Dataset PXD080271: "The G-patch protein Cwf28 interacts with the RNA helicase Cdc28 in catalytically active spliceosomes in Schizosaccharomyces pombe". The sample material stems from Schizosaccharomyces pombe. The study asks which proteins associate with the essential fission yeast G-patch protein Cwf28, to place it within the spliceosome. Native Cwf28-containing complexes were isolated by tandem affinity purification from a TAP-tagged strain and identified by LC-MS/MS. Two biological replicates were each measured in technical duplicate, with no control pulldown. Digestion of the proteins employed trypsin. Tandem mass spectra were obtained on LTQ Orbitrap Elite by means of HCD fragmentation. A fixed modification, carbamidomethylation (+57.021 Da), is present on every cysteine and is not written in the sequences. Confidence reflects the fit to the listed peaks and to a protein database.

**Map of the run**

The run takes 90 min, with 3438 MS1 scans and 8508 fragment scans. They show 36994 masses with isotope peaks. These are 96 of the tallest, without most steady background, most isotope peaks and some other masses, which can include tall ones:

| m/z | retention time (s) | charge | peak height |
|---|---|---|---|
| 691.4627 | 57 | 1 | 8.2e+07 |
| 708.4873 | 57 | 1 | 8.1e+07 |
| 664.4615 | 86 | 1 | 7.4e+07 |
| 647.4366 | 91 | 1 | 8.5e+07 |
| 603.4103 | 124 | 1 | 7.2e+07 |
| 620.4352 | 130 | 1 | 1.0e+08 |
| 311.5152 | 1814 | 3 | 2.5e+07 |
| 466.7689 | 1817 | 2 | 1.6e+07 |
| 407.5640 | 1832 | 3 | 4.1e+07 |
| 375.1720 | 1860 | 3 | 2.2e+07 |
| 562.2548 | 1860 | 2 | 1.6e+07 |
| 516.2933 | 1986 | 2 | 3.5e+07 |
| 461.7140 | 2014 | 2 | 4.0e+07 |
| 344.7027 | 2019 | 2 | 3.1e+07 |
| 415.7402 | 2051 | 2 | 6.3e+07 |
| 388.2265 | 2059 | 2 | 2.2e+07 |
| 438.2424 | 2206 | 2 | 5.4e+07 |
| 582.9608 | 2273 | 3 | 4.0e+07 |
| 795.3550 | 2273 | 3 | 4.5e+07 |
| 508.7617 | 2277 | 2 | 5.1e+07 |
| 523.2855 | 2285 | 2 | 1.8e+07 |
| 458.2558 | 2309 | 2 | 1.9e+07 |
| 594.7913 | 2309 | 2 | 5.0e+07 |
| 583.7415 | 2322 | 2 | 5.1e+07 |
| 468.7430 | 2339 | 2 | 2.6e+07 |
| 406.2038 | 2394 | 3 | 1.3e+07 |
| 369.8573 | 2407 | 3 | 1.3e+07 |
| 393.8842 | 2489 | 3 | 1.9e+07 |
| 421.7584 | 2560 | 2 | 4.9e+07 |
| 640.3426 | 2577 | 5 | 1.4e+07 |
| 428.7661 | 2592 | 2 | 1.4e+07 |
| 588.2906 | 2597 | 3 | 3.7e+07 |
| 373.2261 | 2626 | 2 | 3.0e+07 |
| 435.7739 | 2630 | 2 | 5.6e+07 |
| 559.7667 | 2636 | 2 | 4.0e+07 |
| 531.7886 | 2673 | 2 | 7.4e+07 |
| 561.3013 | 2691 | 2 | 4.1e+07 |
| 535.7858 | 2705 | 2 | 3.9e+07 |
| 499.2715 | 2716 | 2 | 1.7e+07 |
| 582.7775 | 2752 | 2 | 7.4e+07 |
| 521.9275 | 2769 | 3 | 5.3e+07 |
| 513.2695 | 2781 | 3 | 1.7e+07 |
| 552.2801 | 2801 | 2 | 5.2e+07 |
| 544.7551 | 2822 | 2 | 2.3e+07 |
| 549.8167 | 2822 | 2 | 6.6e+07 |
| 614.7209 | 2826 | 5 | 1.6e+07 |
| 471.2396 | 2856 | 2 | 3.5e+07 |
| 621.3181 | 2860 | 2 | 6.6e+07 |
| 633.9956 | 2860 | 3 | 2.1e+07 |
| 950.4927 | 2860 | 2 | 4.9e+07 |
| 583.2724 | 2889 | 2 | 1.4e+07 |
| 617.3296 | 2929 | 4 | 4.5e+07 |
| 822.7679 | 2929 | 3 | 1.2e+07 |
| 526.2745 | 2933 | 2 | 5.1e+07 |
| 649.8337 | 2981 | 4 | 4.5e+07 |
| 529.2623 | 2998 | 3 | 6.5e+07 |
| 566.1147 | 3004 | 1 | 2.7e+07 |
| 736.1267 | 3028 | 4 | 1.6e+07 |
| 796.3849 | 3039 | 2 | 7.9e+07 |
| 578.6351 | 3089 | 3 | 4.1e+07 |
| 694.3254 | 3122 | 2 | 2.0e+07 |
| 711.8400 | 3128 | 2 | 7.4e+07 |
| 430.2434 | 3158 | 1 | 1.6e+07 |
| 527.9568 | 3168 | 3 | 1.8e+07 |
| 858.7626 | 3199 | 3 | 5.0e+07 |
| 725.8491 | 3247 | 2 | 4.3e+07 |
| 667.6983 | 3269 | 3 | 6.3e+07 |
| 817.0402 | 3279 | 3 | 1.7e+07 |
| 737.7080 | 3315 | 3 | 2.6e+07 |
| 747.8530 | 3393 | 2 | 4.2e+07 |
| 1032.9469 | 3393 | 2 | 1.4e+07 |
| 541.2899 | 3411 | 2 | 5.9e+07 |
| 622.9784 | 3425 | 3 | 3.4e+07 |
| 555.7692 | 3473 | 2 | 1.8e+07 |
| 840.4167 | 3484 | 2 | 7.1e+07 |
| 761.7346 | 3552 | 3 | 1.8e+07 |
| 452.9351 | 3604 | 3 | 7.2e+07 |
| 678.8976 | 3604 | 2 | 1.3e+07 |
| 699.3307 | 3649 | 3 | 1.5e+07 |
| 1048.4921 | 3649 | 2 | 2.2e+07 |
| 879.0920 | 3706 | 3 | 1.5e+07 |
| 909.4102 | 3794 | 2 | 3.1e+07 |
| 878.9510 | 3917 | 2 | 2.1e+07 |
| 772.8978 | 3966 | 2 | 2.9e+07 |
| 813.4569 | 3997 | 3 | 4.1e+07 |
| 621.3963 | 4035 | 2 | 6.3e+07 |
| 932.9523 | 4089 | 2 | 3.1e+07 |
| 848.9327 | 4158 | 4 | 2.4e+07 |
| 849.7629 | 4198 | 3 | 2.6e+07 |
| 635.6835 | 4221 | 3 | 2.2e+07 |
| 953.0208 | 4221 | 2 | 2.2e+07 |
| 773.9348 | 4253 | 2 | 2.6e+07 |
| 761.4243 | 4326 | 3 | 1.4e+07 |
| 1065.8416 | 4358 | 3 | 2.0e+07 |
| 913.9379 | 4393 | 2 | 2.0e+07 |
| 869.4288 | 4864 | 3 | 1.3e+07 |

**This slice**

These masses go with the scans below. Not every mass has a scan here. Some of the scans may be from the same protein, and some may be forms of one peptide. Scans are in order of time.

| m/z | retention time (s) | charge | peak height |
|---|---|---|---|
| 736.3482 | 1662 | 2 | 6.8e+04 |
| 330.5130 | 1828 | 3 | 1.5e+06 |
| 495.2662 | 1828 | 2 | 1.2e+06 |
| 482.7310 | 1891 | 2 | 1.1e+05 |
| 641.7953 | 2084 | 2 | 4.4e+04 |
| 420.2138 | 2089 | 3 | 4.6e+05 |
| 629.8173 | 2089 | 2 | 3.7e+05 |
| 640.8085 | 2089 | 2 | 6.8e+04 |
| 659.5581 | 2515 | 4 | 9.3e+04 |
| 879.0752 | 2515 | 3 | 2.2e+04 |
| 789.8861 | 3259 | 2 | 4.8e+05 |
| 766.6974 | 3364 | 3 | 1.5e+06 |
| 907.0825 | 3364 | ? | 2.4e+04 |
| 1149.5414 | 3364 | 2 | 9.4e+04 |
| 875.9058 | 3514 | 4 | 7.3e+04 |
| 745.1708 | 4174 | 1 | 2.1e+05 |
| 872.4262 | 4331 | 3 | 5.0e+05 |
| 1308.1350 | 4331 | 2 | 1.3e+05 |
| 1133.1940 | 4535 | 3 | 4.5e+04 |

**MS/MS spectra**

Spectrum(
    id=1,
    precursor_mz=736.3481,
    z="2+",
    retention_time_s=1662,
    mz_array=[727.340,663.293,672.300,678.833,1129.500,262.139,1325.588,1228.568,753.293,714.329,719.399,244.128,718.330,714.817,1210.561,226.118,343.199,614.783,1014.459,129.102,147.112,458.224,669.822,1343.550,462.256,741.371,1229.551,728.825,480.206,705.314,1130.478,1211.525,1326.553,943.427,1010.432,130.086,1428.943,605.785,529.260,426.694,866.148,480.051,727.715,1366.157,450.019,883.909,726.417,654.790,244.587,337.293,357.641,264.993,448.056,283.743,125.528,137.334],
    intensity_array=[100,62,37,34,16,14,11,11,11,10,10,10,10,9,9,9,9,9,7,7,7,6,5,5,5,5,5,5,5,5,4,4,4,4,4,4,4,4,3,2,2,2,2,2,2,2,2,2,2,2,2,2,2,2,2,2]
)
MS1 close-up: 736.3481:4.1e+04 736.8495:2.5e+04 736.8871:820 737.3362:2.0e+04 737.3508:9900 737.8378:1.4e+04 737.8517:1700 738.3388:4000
Peak annotations: 129.102 y1-H2O, 130.086 y1-NH3, 147.112 y1, 226.118 b2-H2O, 244.128 b2, 262.139 y2, 343.199 b3, 458.224 b4, 462.256 y4, 529.260 b5, 605.785 b11^2, 614.783 y11^2, 654.790 b12-NH3^2, 663.293 b12^2, 669.822 y12-H2O^2, 678.833 y12^2, 719.399 y6, 727.340 prec-H2O^2, 753.293 b7, 943.427 y8, 1010.432 b9, 1014.459 y9, 1129.500 y10, 1210.561 b11, 1211.525 y11-NH3, 1228.568 y11, 1325.588 b12
Candidate peptides: {"DKVDASDKETVDK + a sodium ion in place of a proton (+21.982 Da) (site open)": "90%"}

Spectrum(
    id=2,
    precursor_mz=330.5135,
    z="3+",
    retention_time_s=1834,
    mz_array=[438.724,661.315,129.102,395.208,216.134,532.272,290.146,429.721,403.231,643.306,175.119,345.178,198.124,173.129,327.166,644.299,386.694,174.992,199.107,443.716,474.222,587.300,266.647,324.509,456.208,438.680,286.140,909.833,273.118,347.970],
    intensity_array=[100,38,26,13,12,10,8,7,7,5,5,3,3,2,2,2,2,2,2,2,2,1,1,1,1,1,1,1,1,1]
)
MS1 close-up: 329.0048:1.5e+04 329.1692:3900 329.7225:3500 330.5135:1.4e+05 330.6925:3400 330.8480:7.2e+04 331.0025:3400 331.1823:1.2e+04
Peak annotations: 173.129 a2, 175.119 y1, 198.124 internal SK-H2O, 216.134 internal SK, 273.118 y2-NH3, 290.146 y2, 324.509 prec-H2O^3, 327.166 internal SKE-H2O, 345.178 internal SKE, 386.694 y6-NH3^2, 395.208 y6^2, 403.231 y3, 429.721 y7-H2O^2, 438.724 y7^2, 474.222 internal SKEE, 532.272 y4, 587.300 b5, 643.306 y5-H2O, 661.315 y5
Candidate peptides: {"LSKEEIDR": "99%"}

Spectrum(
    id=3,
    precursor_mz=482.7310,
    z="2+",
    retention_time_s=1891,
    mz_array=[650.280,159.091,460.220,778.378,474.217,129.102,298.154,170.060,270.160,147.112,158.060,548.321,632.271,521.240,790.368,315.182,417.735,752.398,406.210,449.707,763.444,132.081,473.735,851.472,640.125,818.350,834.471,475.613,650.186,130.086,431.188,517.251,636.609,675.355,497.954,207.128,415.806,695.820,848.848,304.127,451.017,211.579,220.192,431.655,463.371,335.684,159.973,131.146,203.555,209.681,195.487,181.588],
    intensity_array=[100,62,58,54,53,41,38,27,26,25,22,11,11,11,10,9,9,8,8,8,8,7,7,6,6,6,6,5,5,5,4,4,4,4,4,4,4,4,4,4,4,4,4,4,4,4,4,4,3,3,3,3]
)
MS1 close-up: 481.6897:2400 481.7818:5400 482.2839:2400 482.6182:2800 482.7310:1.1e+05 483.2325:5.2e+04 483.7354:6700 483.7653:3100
Peak annotations: 129.102 y1-H2O, 130.086 y1-NH3, 147.112 y1, 159.091 imm. W, 298.154 b2-NH3, 315.182 b2, 406.210 y3, 474.217 prec-NH3^2, 521.240 y4, 632.271 y5-H2O, 650.280 y5, 778.378 y6, 818.350 b6
Candidate peptides: {"WKEDQMK": "99%"}

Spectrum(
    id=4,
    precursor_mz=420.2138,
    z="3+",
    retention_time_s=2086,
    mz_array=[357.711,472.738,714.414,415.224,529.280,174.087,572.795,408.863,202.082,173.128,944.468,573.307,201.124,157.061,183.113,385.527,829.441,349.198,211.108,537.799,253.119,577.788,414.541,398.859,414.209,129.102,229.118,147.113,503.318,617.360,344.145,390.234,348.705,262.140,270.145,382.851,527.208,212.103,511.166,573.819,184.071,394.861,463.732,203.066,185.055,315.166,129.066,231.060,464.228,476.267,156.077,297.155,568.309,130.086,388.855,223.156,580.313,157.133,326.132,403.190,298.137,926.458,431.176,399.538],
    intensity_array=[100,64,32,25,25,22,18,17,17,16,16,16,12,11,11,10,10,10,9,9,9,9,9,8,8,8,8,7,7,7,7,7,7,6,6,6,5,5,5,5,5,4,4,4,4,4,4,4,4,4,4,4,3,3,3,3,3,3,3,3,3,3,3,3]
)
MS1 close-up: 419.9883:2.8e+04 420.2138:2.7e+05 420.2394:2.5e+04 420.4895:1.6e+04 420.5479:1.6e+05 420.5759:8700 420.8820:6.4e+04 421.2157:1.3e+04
Peak annotations: 129.102 y1-H2O, 130.086 y1-NH3, 147.113 y1, 173.128 internal SL-CO, 174.087 a2, 183.113 internal SL-H2O, 184.071 b2-H2O, 185.055 b2-NH3, 201.124 internal SL, 202.082 b2, 203.066 internal DD-CO, 212.103 internal PN, 229.118 internal LD, 231.060 internal DD, 262.140 y2, 297.155 b3-H2O, 298.137 b3-NH3, 315.166 b3, 344.145 internal LDD, 348.705 y6-H2O^2, 349.198 y6-NH3^2, 357.711 y6^2, 390.234 y3, 414.209 prec-H2O^3, 414.541 prec-NH3^3, 415.224 y7^2, 431.176 internal SLDD, 463.732 y8-H2O^2, 464.228 y8-NH3^2, 472.738 y8^2, 503.318 y4, 527.208 b5-H2O, 529.280 y9^2, 568.309 internal PNLKD, 572.795 y10^2, 617.360 y5, 714.414 y6, 829.441 y7, 926.458 y8-H2O, 944.468 y8
Candidate peptides: {"NSLDDPNLKDK": "99%"}

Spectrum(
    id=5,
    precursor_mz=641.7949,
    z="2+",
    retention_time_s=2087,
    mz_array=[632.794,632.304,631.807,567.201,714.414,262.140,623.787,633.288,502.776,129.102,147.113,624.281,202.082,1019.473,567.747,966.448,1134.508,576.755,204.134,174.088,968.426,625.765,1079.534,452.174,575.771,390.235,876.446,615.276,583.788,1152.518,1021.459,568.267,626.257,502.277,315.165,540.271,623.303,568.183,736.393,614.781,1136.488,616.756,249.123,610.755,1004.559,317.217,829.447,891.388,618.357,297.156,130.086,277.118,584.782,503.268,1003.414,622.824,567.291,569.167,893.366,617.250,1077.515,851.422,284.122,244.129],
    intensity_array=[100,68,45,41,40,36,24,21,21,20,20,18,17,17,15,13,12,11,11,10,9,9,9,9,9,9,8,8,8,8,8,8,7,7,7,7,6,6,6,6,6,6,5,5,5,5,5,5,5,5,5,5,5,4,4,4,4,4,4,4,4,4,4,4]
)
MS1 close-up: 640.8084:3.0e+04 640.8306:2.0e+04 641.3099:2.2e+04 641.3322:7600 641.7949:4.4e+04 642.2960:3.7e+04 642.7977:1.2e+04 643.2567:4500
Against scan 4, the neutral mass is about 23.96 Da heavier. The peaks in common include that scan's b2, b3, y1, y2, y3 and y6. Shifted by that mass, divided by the ion's charge: scan 4's y8 to 968.426, y10^2 to 584.782.
Peak annotations: 129.102 y1-H2O, 130.086 y1-NH3, 147.113 y1, 174.088 a2, 202.082 b2, 244.129 y2-H2O, 262.140 y2, 297.156 b3-H2O, 315.165 b3, 390.235 y3, 575.771 y10-H2O^2, 584.782 y10^2, 632.794 prec-H2O^2, 633.288 prec-NH3^2, 714.414 y6, 893.366 b8, 968.426 y8, 1021.459 b9, 1136.488 b10
Candidate peptides: {"NSLDDPNLKDK with an aluminium ion in place of three protons (+23.958 Da) (unlocalised)": "90%"}

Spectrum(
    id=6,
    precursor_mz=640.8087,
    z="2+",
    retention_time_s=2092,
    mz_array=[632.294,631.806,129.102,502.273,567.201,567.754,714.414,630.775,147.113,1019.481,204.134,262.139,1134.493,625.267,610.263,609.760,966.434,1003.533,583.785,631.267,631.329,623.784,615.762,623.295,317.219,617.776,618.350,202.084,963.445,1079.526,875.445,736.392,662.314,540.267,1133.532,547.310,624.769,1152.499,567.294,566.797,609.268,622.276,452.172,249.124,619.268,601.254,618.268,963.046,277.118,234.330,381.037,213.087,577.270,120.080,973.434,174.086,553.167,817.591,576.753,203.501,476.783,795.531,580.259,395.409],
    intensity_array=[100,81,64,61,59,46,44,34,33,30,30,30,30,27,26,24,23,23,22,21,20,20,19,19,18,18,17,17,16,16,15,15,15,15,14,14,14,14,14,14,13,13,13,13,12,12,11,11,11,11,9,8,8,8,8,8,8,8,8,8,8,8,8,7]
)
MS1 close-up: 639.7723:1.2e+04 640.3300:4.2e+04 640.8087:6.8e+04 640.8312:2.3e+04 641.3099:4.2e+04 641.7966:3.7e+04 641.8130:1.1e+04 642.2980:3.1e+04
Compared with scan 4, this peptide measures about 21.98 Da heavier. Recurring here: that scan's b2, y1, y2 and y6. Shifted by that mass, divided by the ion's charge: that scan's y8 to 966.434, y9^2 to 540.267, y10^2 to 583.785.
Peak annotations: 129.102 y1-H2O, 147.113 y1, 174.086 a2, 202.084 b2, 213.087 internal DP, 262.139 y2, 452.172 b4, 540.267 y9^2, 567.201 b5, 567.754 b10^2, 583.785 y10^2, 631.806 prec-H2O^2, 632.294 prec-NH3^2, 714.414 y6, 966.434 y8, 1019.481 b9, 1079.526 y9, 1134.493 b10
Candidate peptides: {"NSLDDPNLKDK, carrying a sodium ion in place of a proton (+21.982 Da) at an undetermined site": "90%"}

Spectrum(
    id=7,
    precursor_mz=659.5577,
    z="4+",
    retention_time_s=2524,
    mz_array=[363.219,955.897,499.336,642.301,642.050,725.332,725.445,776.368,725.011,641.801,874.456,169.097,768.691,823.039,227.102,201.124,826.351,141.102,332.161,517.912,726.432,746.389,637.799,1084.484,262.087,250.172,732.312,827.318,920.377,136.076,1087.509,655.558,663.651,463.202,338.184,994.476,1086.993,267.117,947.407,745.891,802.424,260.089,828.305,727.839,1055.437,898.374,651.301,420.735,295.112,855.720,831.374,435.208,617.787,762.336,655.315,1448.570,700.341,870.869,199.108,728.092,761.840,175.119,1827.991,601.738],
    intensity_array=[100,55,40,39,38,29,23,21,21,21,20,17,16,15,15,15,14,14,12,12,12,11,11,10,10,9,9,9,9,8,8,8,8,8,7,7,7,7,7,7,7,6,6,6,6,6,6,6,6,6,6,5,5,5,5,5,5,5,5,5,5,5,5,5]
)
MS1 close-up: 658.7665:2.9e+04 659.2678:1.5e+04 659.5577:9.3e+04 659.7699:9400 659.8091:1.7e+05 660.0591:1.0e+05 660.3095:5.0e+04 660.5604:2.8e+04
Peak annotations: 136.076 imm. Y, 141.102 a2, 169.097 b2, 199.108 internal PE-CO, 227.102 internal PE, 250.172 y4^2, 260.089 internal SGD, 267.117 internal YM-CO, 295.112 internal YM, 332.161 b3, 363.219 y6^2, 420.735 y7^2, 435.208 a4, 463.202 b4, 499.336 y4, 517.912 y14^3, 641.801 y23^4, 642.050 y23^4 isotope, 642.301 y23^4 2nd isotope, 725.011 y20^3, 727.839 y13^2, 761.840 b14^2, 762.336 b14^2 isotope, 768.691 y21^3, 776.368 y14^2, 823.039 y22^3, 826.351 b15^2, 898.374 b17^2, 955.897 b18^2, 994.476 y18^2, 1084.484 b10, 1086.993 y20^2
Candidate peptides: {"APYMGQAEVHPPEDESGDPEPVRK": "90%"}

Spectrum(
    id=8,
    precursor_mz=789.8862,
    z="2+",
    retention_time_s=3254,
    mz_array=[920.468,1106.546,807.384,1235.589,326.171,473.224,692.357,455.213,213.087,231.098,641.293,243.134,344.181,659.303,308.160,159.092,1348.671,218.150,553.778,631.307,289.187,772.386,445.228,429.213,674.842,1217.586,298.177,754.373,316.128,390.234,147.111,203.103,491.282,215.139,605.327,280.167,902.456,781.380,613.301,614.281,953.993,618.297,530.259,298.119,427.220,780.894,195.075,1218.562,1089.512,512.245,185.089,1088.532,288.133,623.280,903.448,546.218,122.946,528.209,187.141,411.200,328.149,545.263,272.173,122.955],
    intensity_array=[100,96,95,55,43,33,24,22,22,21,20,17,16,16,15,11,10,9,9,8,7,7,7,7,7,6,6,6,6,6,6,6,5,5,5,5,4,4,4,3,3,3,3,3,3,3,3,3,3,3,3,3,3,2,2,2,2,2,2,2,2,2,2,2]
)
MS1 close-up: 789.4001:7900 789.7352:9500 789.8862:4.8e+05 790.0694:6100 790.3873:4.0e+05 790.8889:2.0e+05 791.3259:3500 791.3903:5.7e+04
Peak annotations: 147.111 y1, 159.092 imm. W, 203.103 a2, 213.087 b2-H2O, 215.139 internal TI, 218.150 y2, 231.098 b2, 243.134 internal IE, 288.133 internal EW-CO, 289.187 y3, 298.119 internal EW-H2O, 316.128 internal EW, 326.171 b3-H2O, 344.181 b3, 390.234 y4, 411.200 internal IEW-H2O, 429.213 internal IEW, 445.228 a4, 455.213 b4-H2O, 473.224 b4, 491.282 y5, 530.259 internal TIEW, 545.263 y10-NH3^2, 553.778 y10^2, 605.327 y6, 618.297 y11^2, 631.307 a5, 641.293 b5-H2O, 659.303 b5, 674.842 y12^2, 692.357 y7, 754.373 b6-H2O, 772.386 b6, 781.380 prec-NH3^2, 807.384 y8, 902.456 y9-H2O, 903.448 y9-NH3, 920.468 y9, 1088.532 y10-H2O, 1089.512 y10-NH3, 1106.546 y10, 1217.586 y11-H2O, 1218.562 y11-NH3, 1235.589 y11, 1348.671 y12
Candidate peptides: {"ETIEWLDSNTTAAK": "99%"}

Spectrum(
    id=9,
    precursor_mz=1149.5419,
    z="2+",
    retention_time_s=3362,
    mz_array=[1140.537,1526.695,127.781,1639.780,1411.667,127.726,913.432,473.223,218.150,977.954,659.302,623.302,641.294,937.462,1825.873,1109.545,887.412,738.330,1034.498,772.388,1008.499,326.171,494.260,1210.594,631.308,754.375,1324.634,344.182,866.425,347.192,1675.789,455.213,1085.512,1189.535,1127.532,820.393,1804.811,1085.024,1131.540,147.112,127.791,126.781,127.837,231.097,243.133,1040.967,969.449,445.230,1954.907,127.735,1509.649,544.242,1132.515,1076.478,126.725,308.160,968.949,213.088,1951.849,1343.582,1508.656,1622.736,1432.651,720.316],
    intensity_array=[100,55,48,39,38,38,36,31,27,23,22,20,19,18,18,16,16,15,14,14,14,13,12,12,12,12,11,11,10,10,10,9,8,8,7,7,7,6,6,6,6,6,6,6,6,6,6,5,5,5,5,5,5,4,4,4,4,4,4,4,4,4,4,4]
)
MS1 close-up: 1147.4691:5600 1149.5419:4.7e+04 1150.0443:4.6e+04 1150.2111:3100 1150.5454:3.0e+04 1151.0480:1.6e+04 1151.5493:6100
Compared with scan 8, this peptide measures about 719.31 Da heavier. Shared peaks include scan 8's b2, b3, b4, b5, b6, y1 and y2. Moved by the same mass: scan 8's y3 to 1008.499 (y9 here), y4 to 1109.545 (y10 here), y5 to 1210.594 (y11 here), y6 to 1324.634 (y12 here), y7 to 1411.667 (y13 here).
Peak annotations: 147.112 y1, 213.088 b2-H2O, 218.150 y2, 231.097 b2, 243.133 internal IE, 326.171 b3-H2O, 344.182 b3, 347.192 y3, 445.230 a4, 455.213 b4-H2O, 473.223 b4, 494.260 y4, 544.242 internal EWLD, 623.302 y5, 631.308 a5, 641.294 b5-H2O, 659.302 b5, 720.316 y6-H2O, 738.330 y6, 754.375 b6-H2O, 772.388 b6, 820.393 y15^2, 866.425 y7, 887.412 b7, 913.432 y16^2, 937.462 y8, 968.949 y17-H2O^2, 969.449 y17-NH3^2, 977.954 y17^2, 1008.499 y9, 1034.498 y18^2, 1040.967 b18^2, 1076.478 b19^2, 1085.024 y19^2, 1109.545 y10, 1140.537 prec-H2O^2, 1189.535 b10, 1210.594 y11, 1324.634 y12, 1411.667 y13, 1432.651 b13, 1526.695 y14, 1639.780 y15, 1675.789 b15, 1804.811 b16, 1825.873 y16, 1954.907 y17
Candidate peptides: {"ETIEWLDSNTTAAKDEFEAK": "99%"}

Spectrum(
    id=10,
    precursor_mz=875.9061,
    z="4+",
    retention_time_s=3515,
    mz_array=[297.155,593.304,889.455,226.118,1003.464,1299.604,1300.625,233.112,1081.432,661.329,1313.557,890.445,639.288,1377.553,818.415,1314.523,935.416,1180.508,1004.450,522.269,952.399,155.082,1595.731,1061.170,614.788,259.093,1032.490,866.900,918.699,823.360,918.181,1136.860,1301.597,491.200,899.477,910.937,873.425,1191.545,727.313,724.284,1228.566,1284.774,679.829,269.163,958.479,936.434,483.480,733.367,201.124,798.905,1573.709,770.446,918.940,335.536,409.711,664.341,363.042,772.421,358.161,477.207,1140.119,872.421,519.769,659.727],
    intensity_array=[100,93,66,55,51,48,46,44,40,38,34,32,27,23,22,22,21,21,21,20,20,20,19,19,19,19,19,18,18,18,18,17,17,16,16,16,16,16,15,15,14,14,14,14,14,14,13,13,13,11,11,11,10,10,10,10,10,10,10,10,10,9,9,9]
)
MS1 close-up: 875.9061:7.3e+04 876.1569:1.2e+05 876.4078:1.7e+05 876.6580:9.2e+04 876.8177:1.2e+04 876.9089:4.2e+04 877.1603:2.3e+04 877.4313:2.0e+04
Peak annotations: 233.112 y2, 491.200 y4, 661.329 b7, 872.421 b10, 1003.464 b11, 1228.566 b14, 1299.604 b15, 1313.557 y13
Candidate peptides: {"IYQAGGAPGGMPGAAPGAAPGAAPGAAPGGDNGPEVEEVD": "60%"}

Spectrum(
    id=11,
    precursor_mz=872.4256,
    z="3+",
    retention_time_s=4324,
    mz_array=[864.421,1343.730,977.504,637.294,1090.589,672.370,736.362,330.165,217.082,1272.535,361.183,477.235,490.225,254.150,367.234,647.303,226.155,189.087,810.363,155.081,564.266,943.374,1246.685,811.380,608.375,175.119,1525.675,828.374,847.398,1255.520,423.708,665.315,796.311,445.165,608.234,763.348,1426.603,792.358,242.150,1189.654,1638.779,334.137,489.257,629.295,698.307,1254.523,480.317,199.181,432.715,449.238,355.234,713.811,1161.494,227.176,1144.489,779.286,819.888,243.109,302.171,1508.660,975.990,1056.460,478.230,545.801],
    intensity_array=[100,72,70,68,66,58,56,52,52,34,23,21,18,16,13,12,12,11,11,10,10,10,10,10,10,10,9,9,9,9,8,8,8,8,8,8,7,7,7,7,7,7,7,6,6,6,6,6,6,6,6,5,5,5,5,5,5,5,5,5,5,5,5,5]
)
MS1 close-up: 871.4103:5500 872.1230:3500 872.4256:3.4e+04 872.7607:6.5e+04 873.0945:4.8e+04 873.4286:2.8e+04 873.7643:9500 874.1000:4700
Peak annotations: 155.081 internal PG, 175.119 y1, 189.087 a2, 199.181 internal LI-CO, 217.082 b2, 227.176 internal LI, 242.150 internal IQ, 243.109 internal NQ, 254.150 internal PGV, 302.171 a3, 330.165 b3, 334.137 internal FEG, 355.234 internal LIQ, 361.183 y3, 367.234 internal PGVL, 423.708 y7-H2O^2, 432.715 y7^2, 445.165 internal SDNQ, 449.238 a4, 477.235 b4, 480.317 internal PGVLI, 489.257 y8^2, 490.225 y4, 545.801 y9^2, 564.266 b5, 608.375 internal PGVLIQ, 637.294 y5, 647.303 b6-H2O, 665.315 b6, 672.370 y12^2, 736.362 y6, 810.363 b7-H2O, 828.374 b7, 847.398 y7-NH3, 864.421 y7, 975.990 y17^2, 977.504 y8, 1090.589 y9, 1144.489 b10, 1189.654 y10, 1246.685 y11, 1254.523 b11-H2O, 1255.520 b11-NH3, 1272.535 b11, 1343.730 y12, 1426.603 b13, 1508.660 b14-NH3, 1525.675 b14, 1638.779 b15
Candidate peptides: {"SEIFSTYSDNQPGVLIQVFEGER": "99%"}

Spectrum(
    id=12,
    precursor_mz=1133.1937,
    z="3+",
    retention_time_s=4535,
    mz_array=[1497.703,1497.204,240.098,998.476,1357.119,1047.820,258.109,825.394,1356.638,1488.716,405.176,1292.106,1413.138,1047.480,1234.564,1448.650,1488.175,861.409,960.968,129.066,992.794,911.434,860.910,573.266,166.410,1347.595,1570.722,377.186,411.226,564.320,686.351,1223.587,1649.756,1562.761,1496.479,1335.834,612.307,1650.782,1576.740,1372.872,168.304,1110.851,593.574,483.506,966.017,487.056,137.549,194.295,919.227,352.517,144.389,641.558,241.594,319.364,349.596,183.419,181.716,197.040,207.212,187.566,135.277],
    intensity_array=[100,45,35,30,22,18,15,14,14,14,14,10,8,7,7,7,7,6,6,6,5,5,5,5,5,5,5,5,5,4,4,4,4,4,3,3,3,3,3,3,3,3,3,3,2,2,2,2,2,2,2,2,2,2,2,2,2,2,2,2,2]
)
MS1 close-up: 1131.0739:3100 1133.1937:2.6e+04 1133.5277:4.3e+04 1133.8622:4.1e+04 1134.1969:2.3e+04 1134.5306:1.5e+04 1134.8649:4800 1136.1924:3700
Peak annotations: 240.098 b2-H2O, 258.109 b2, 377.186 a3, 405.176 b3, 411.226 internal PALE, 564.320 y4, 573.266 b5, 612.307 y10^2, 686.351 b6, 825.394 y14^2, 860.910 y15^2, 861.409 y15^2 isotope, 911.434 y16^2, 960.968 y17^2, 998.476 y27^3, 1223.587 y10, 1234.564 y22^2, 1292.106 y23^2, 1347.595 y24-H2O^2, 1356.638 y24^2, 1413.138 y25^2, 1448.650 y26^2, 1488.175 y27-H2O^2, 1488.716 y27-NH3^2, 1497.204 y27^2, 1497.703 y27^2 isotope, 1570.722 y28^2, 1576.740 b14, 1649.756 y14
Candidate peptides: {"[Acetyl]-SQFPALEDFDDGLVTAPVDDSKNNTDFLER": "90%"}

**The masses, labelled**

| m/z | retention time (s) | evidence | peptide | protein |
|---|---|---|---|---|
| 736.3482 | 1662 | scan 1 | DKVDASDKETVDK with a sodium ion in place of a proton (+21.982 Da); the site is not settled | ssa2 |
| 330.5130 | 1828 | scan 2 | LSKEEIDR | ssa2 (or a close relative) |
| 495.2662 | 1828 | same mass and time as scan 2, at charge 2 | LSKEEIDR | ssa2 (or a close relative) |
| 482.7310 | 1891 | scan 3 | WKEDQMK | clc1 |
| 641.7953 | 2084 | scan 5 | NSLDDPNLKDK plus an aluminium ion in place of three protons (+23.958 Da), site not determined | ssa2 (or a close relative) |
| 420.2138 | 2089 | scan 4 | NSLDDPNLKDK | ssa2 (or a close relative) |
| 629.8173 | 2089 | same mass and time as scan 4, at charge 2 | NSLDDPNLKDK | ssa2 (or a close relative) |
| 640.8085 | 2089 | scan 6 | NSLDDPNLKDK and a sodium ion in place of a proton (+21.982 Da), position not fixed by the fragments | ssa2 (or a close relative) |
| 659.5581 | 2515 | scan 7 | APYMGQAEVHPPEDESGDPEPVRK | clc1 |
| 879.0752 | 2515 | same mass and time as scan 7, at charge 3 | APYMGQAEVHPPEDESGDPEPVRK | clc1 |
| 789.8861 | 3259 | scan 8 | ETIEWLDSNTTAAK | ssa2 |
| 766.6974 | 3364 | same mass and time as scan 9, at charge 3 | ETIEWLDSNTTAAKDEFEAK | ssa2 |
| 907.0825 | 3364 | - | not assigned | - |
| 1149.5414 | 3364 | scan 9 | ETIEWLDSNTTAAKDEFEAK | ssa2 |
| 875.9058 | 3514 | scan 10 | IYQAGGAPGGMPGAAPGAAPGAAPGAAPGGDNGPEVEEVD (uncertain) | ssa2, if the peptide is right |
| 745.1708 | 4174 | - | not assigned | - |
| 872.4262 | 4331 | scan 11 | SEIFSTYSDNQPGVLIQVFEGER | ssa2 |
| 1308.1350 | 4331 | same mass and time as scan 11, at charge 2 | SEIFSTYSDNQPGVLIQVFEGER | ssa2 |
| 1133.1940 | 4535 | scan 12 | [Acetyl]-SQFPALEDFDDGLVTAPVDDSKNNTDFLER | clc1 |

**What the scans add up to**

- Scans 1, 2, 4, 5, 6, 8, 9 and 11: 6 peptides of Probable heat shock protein ssa2 (ssa2, O59855). These scans cover residues 423-445, 508-515, 549-570 and 574-593 of its 647 residues. 2 of the peptides could also come from a close relative. Scan 10 may belong here too.
- Scans 3, 7 and 12: 3 peptides of Clathrin light chain (clc1, Q9USP6). These scans cover residues 2-31 and 88-118 of its 229 residues.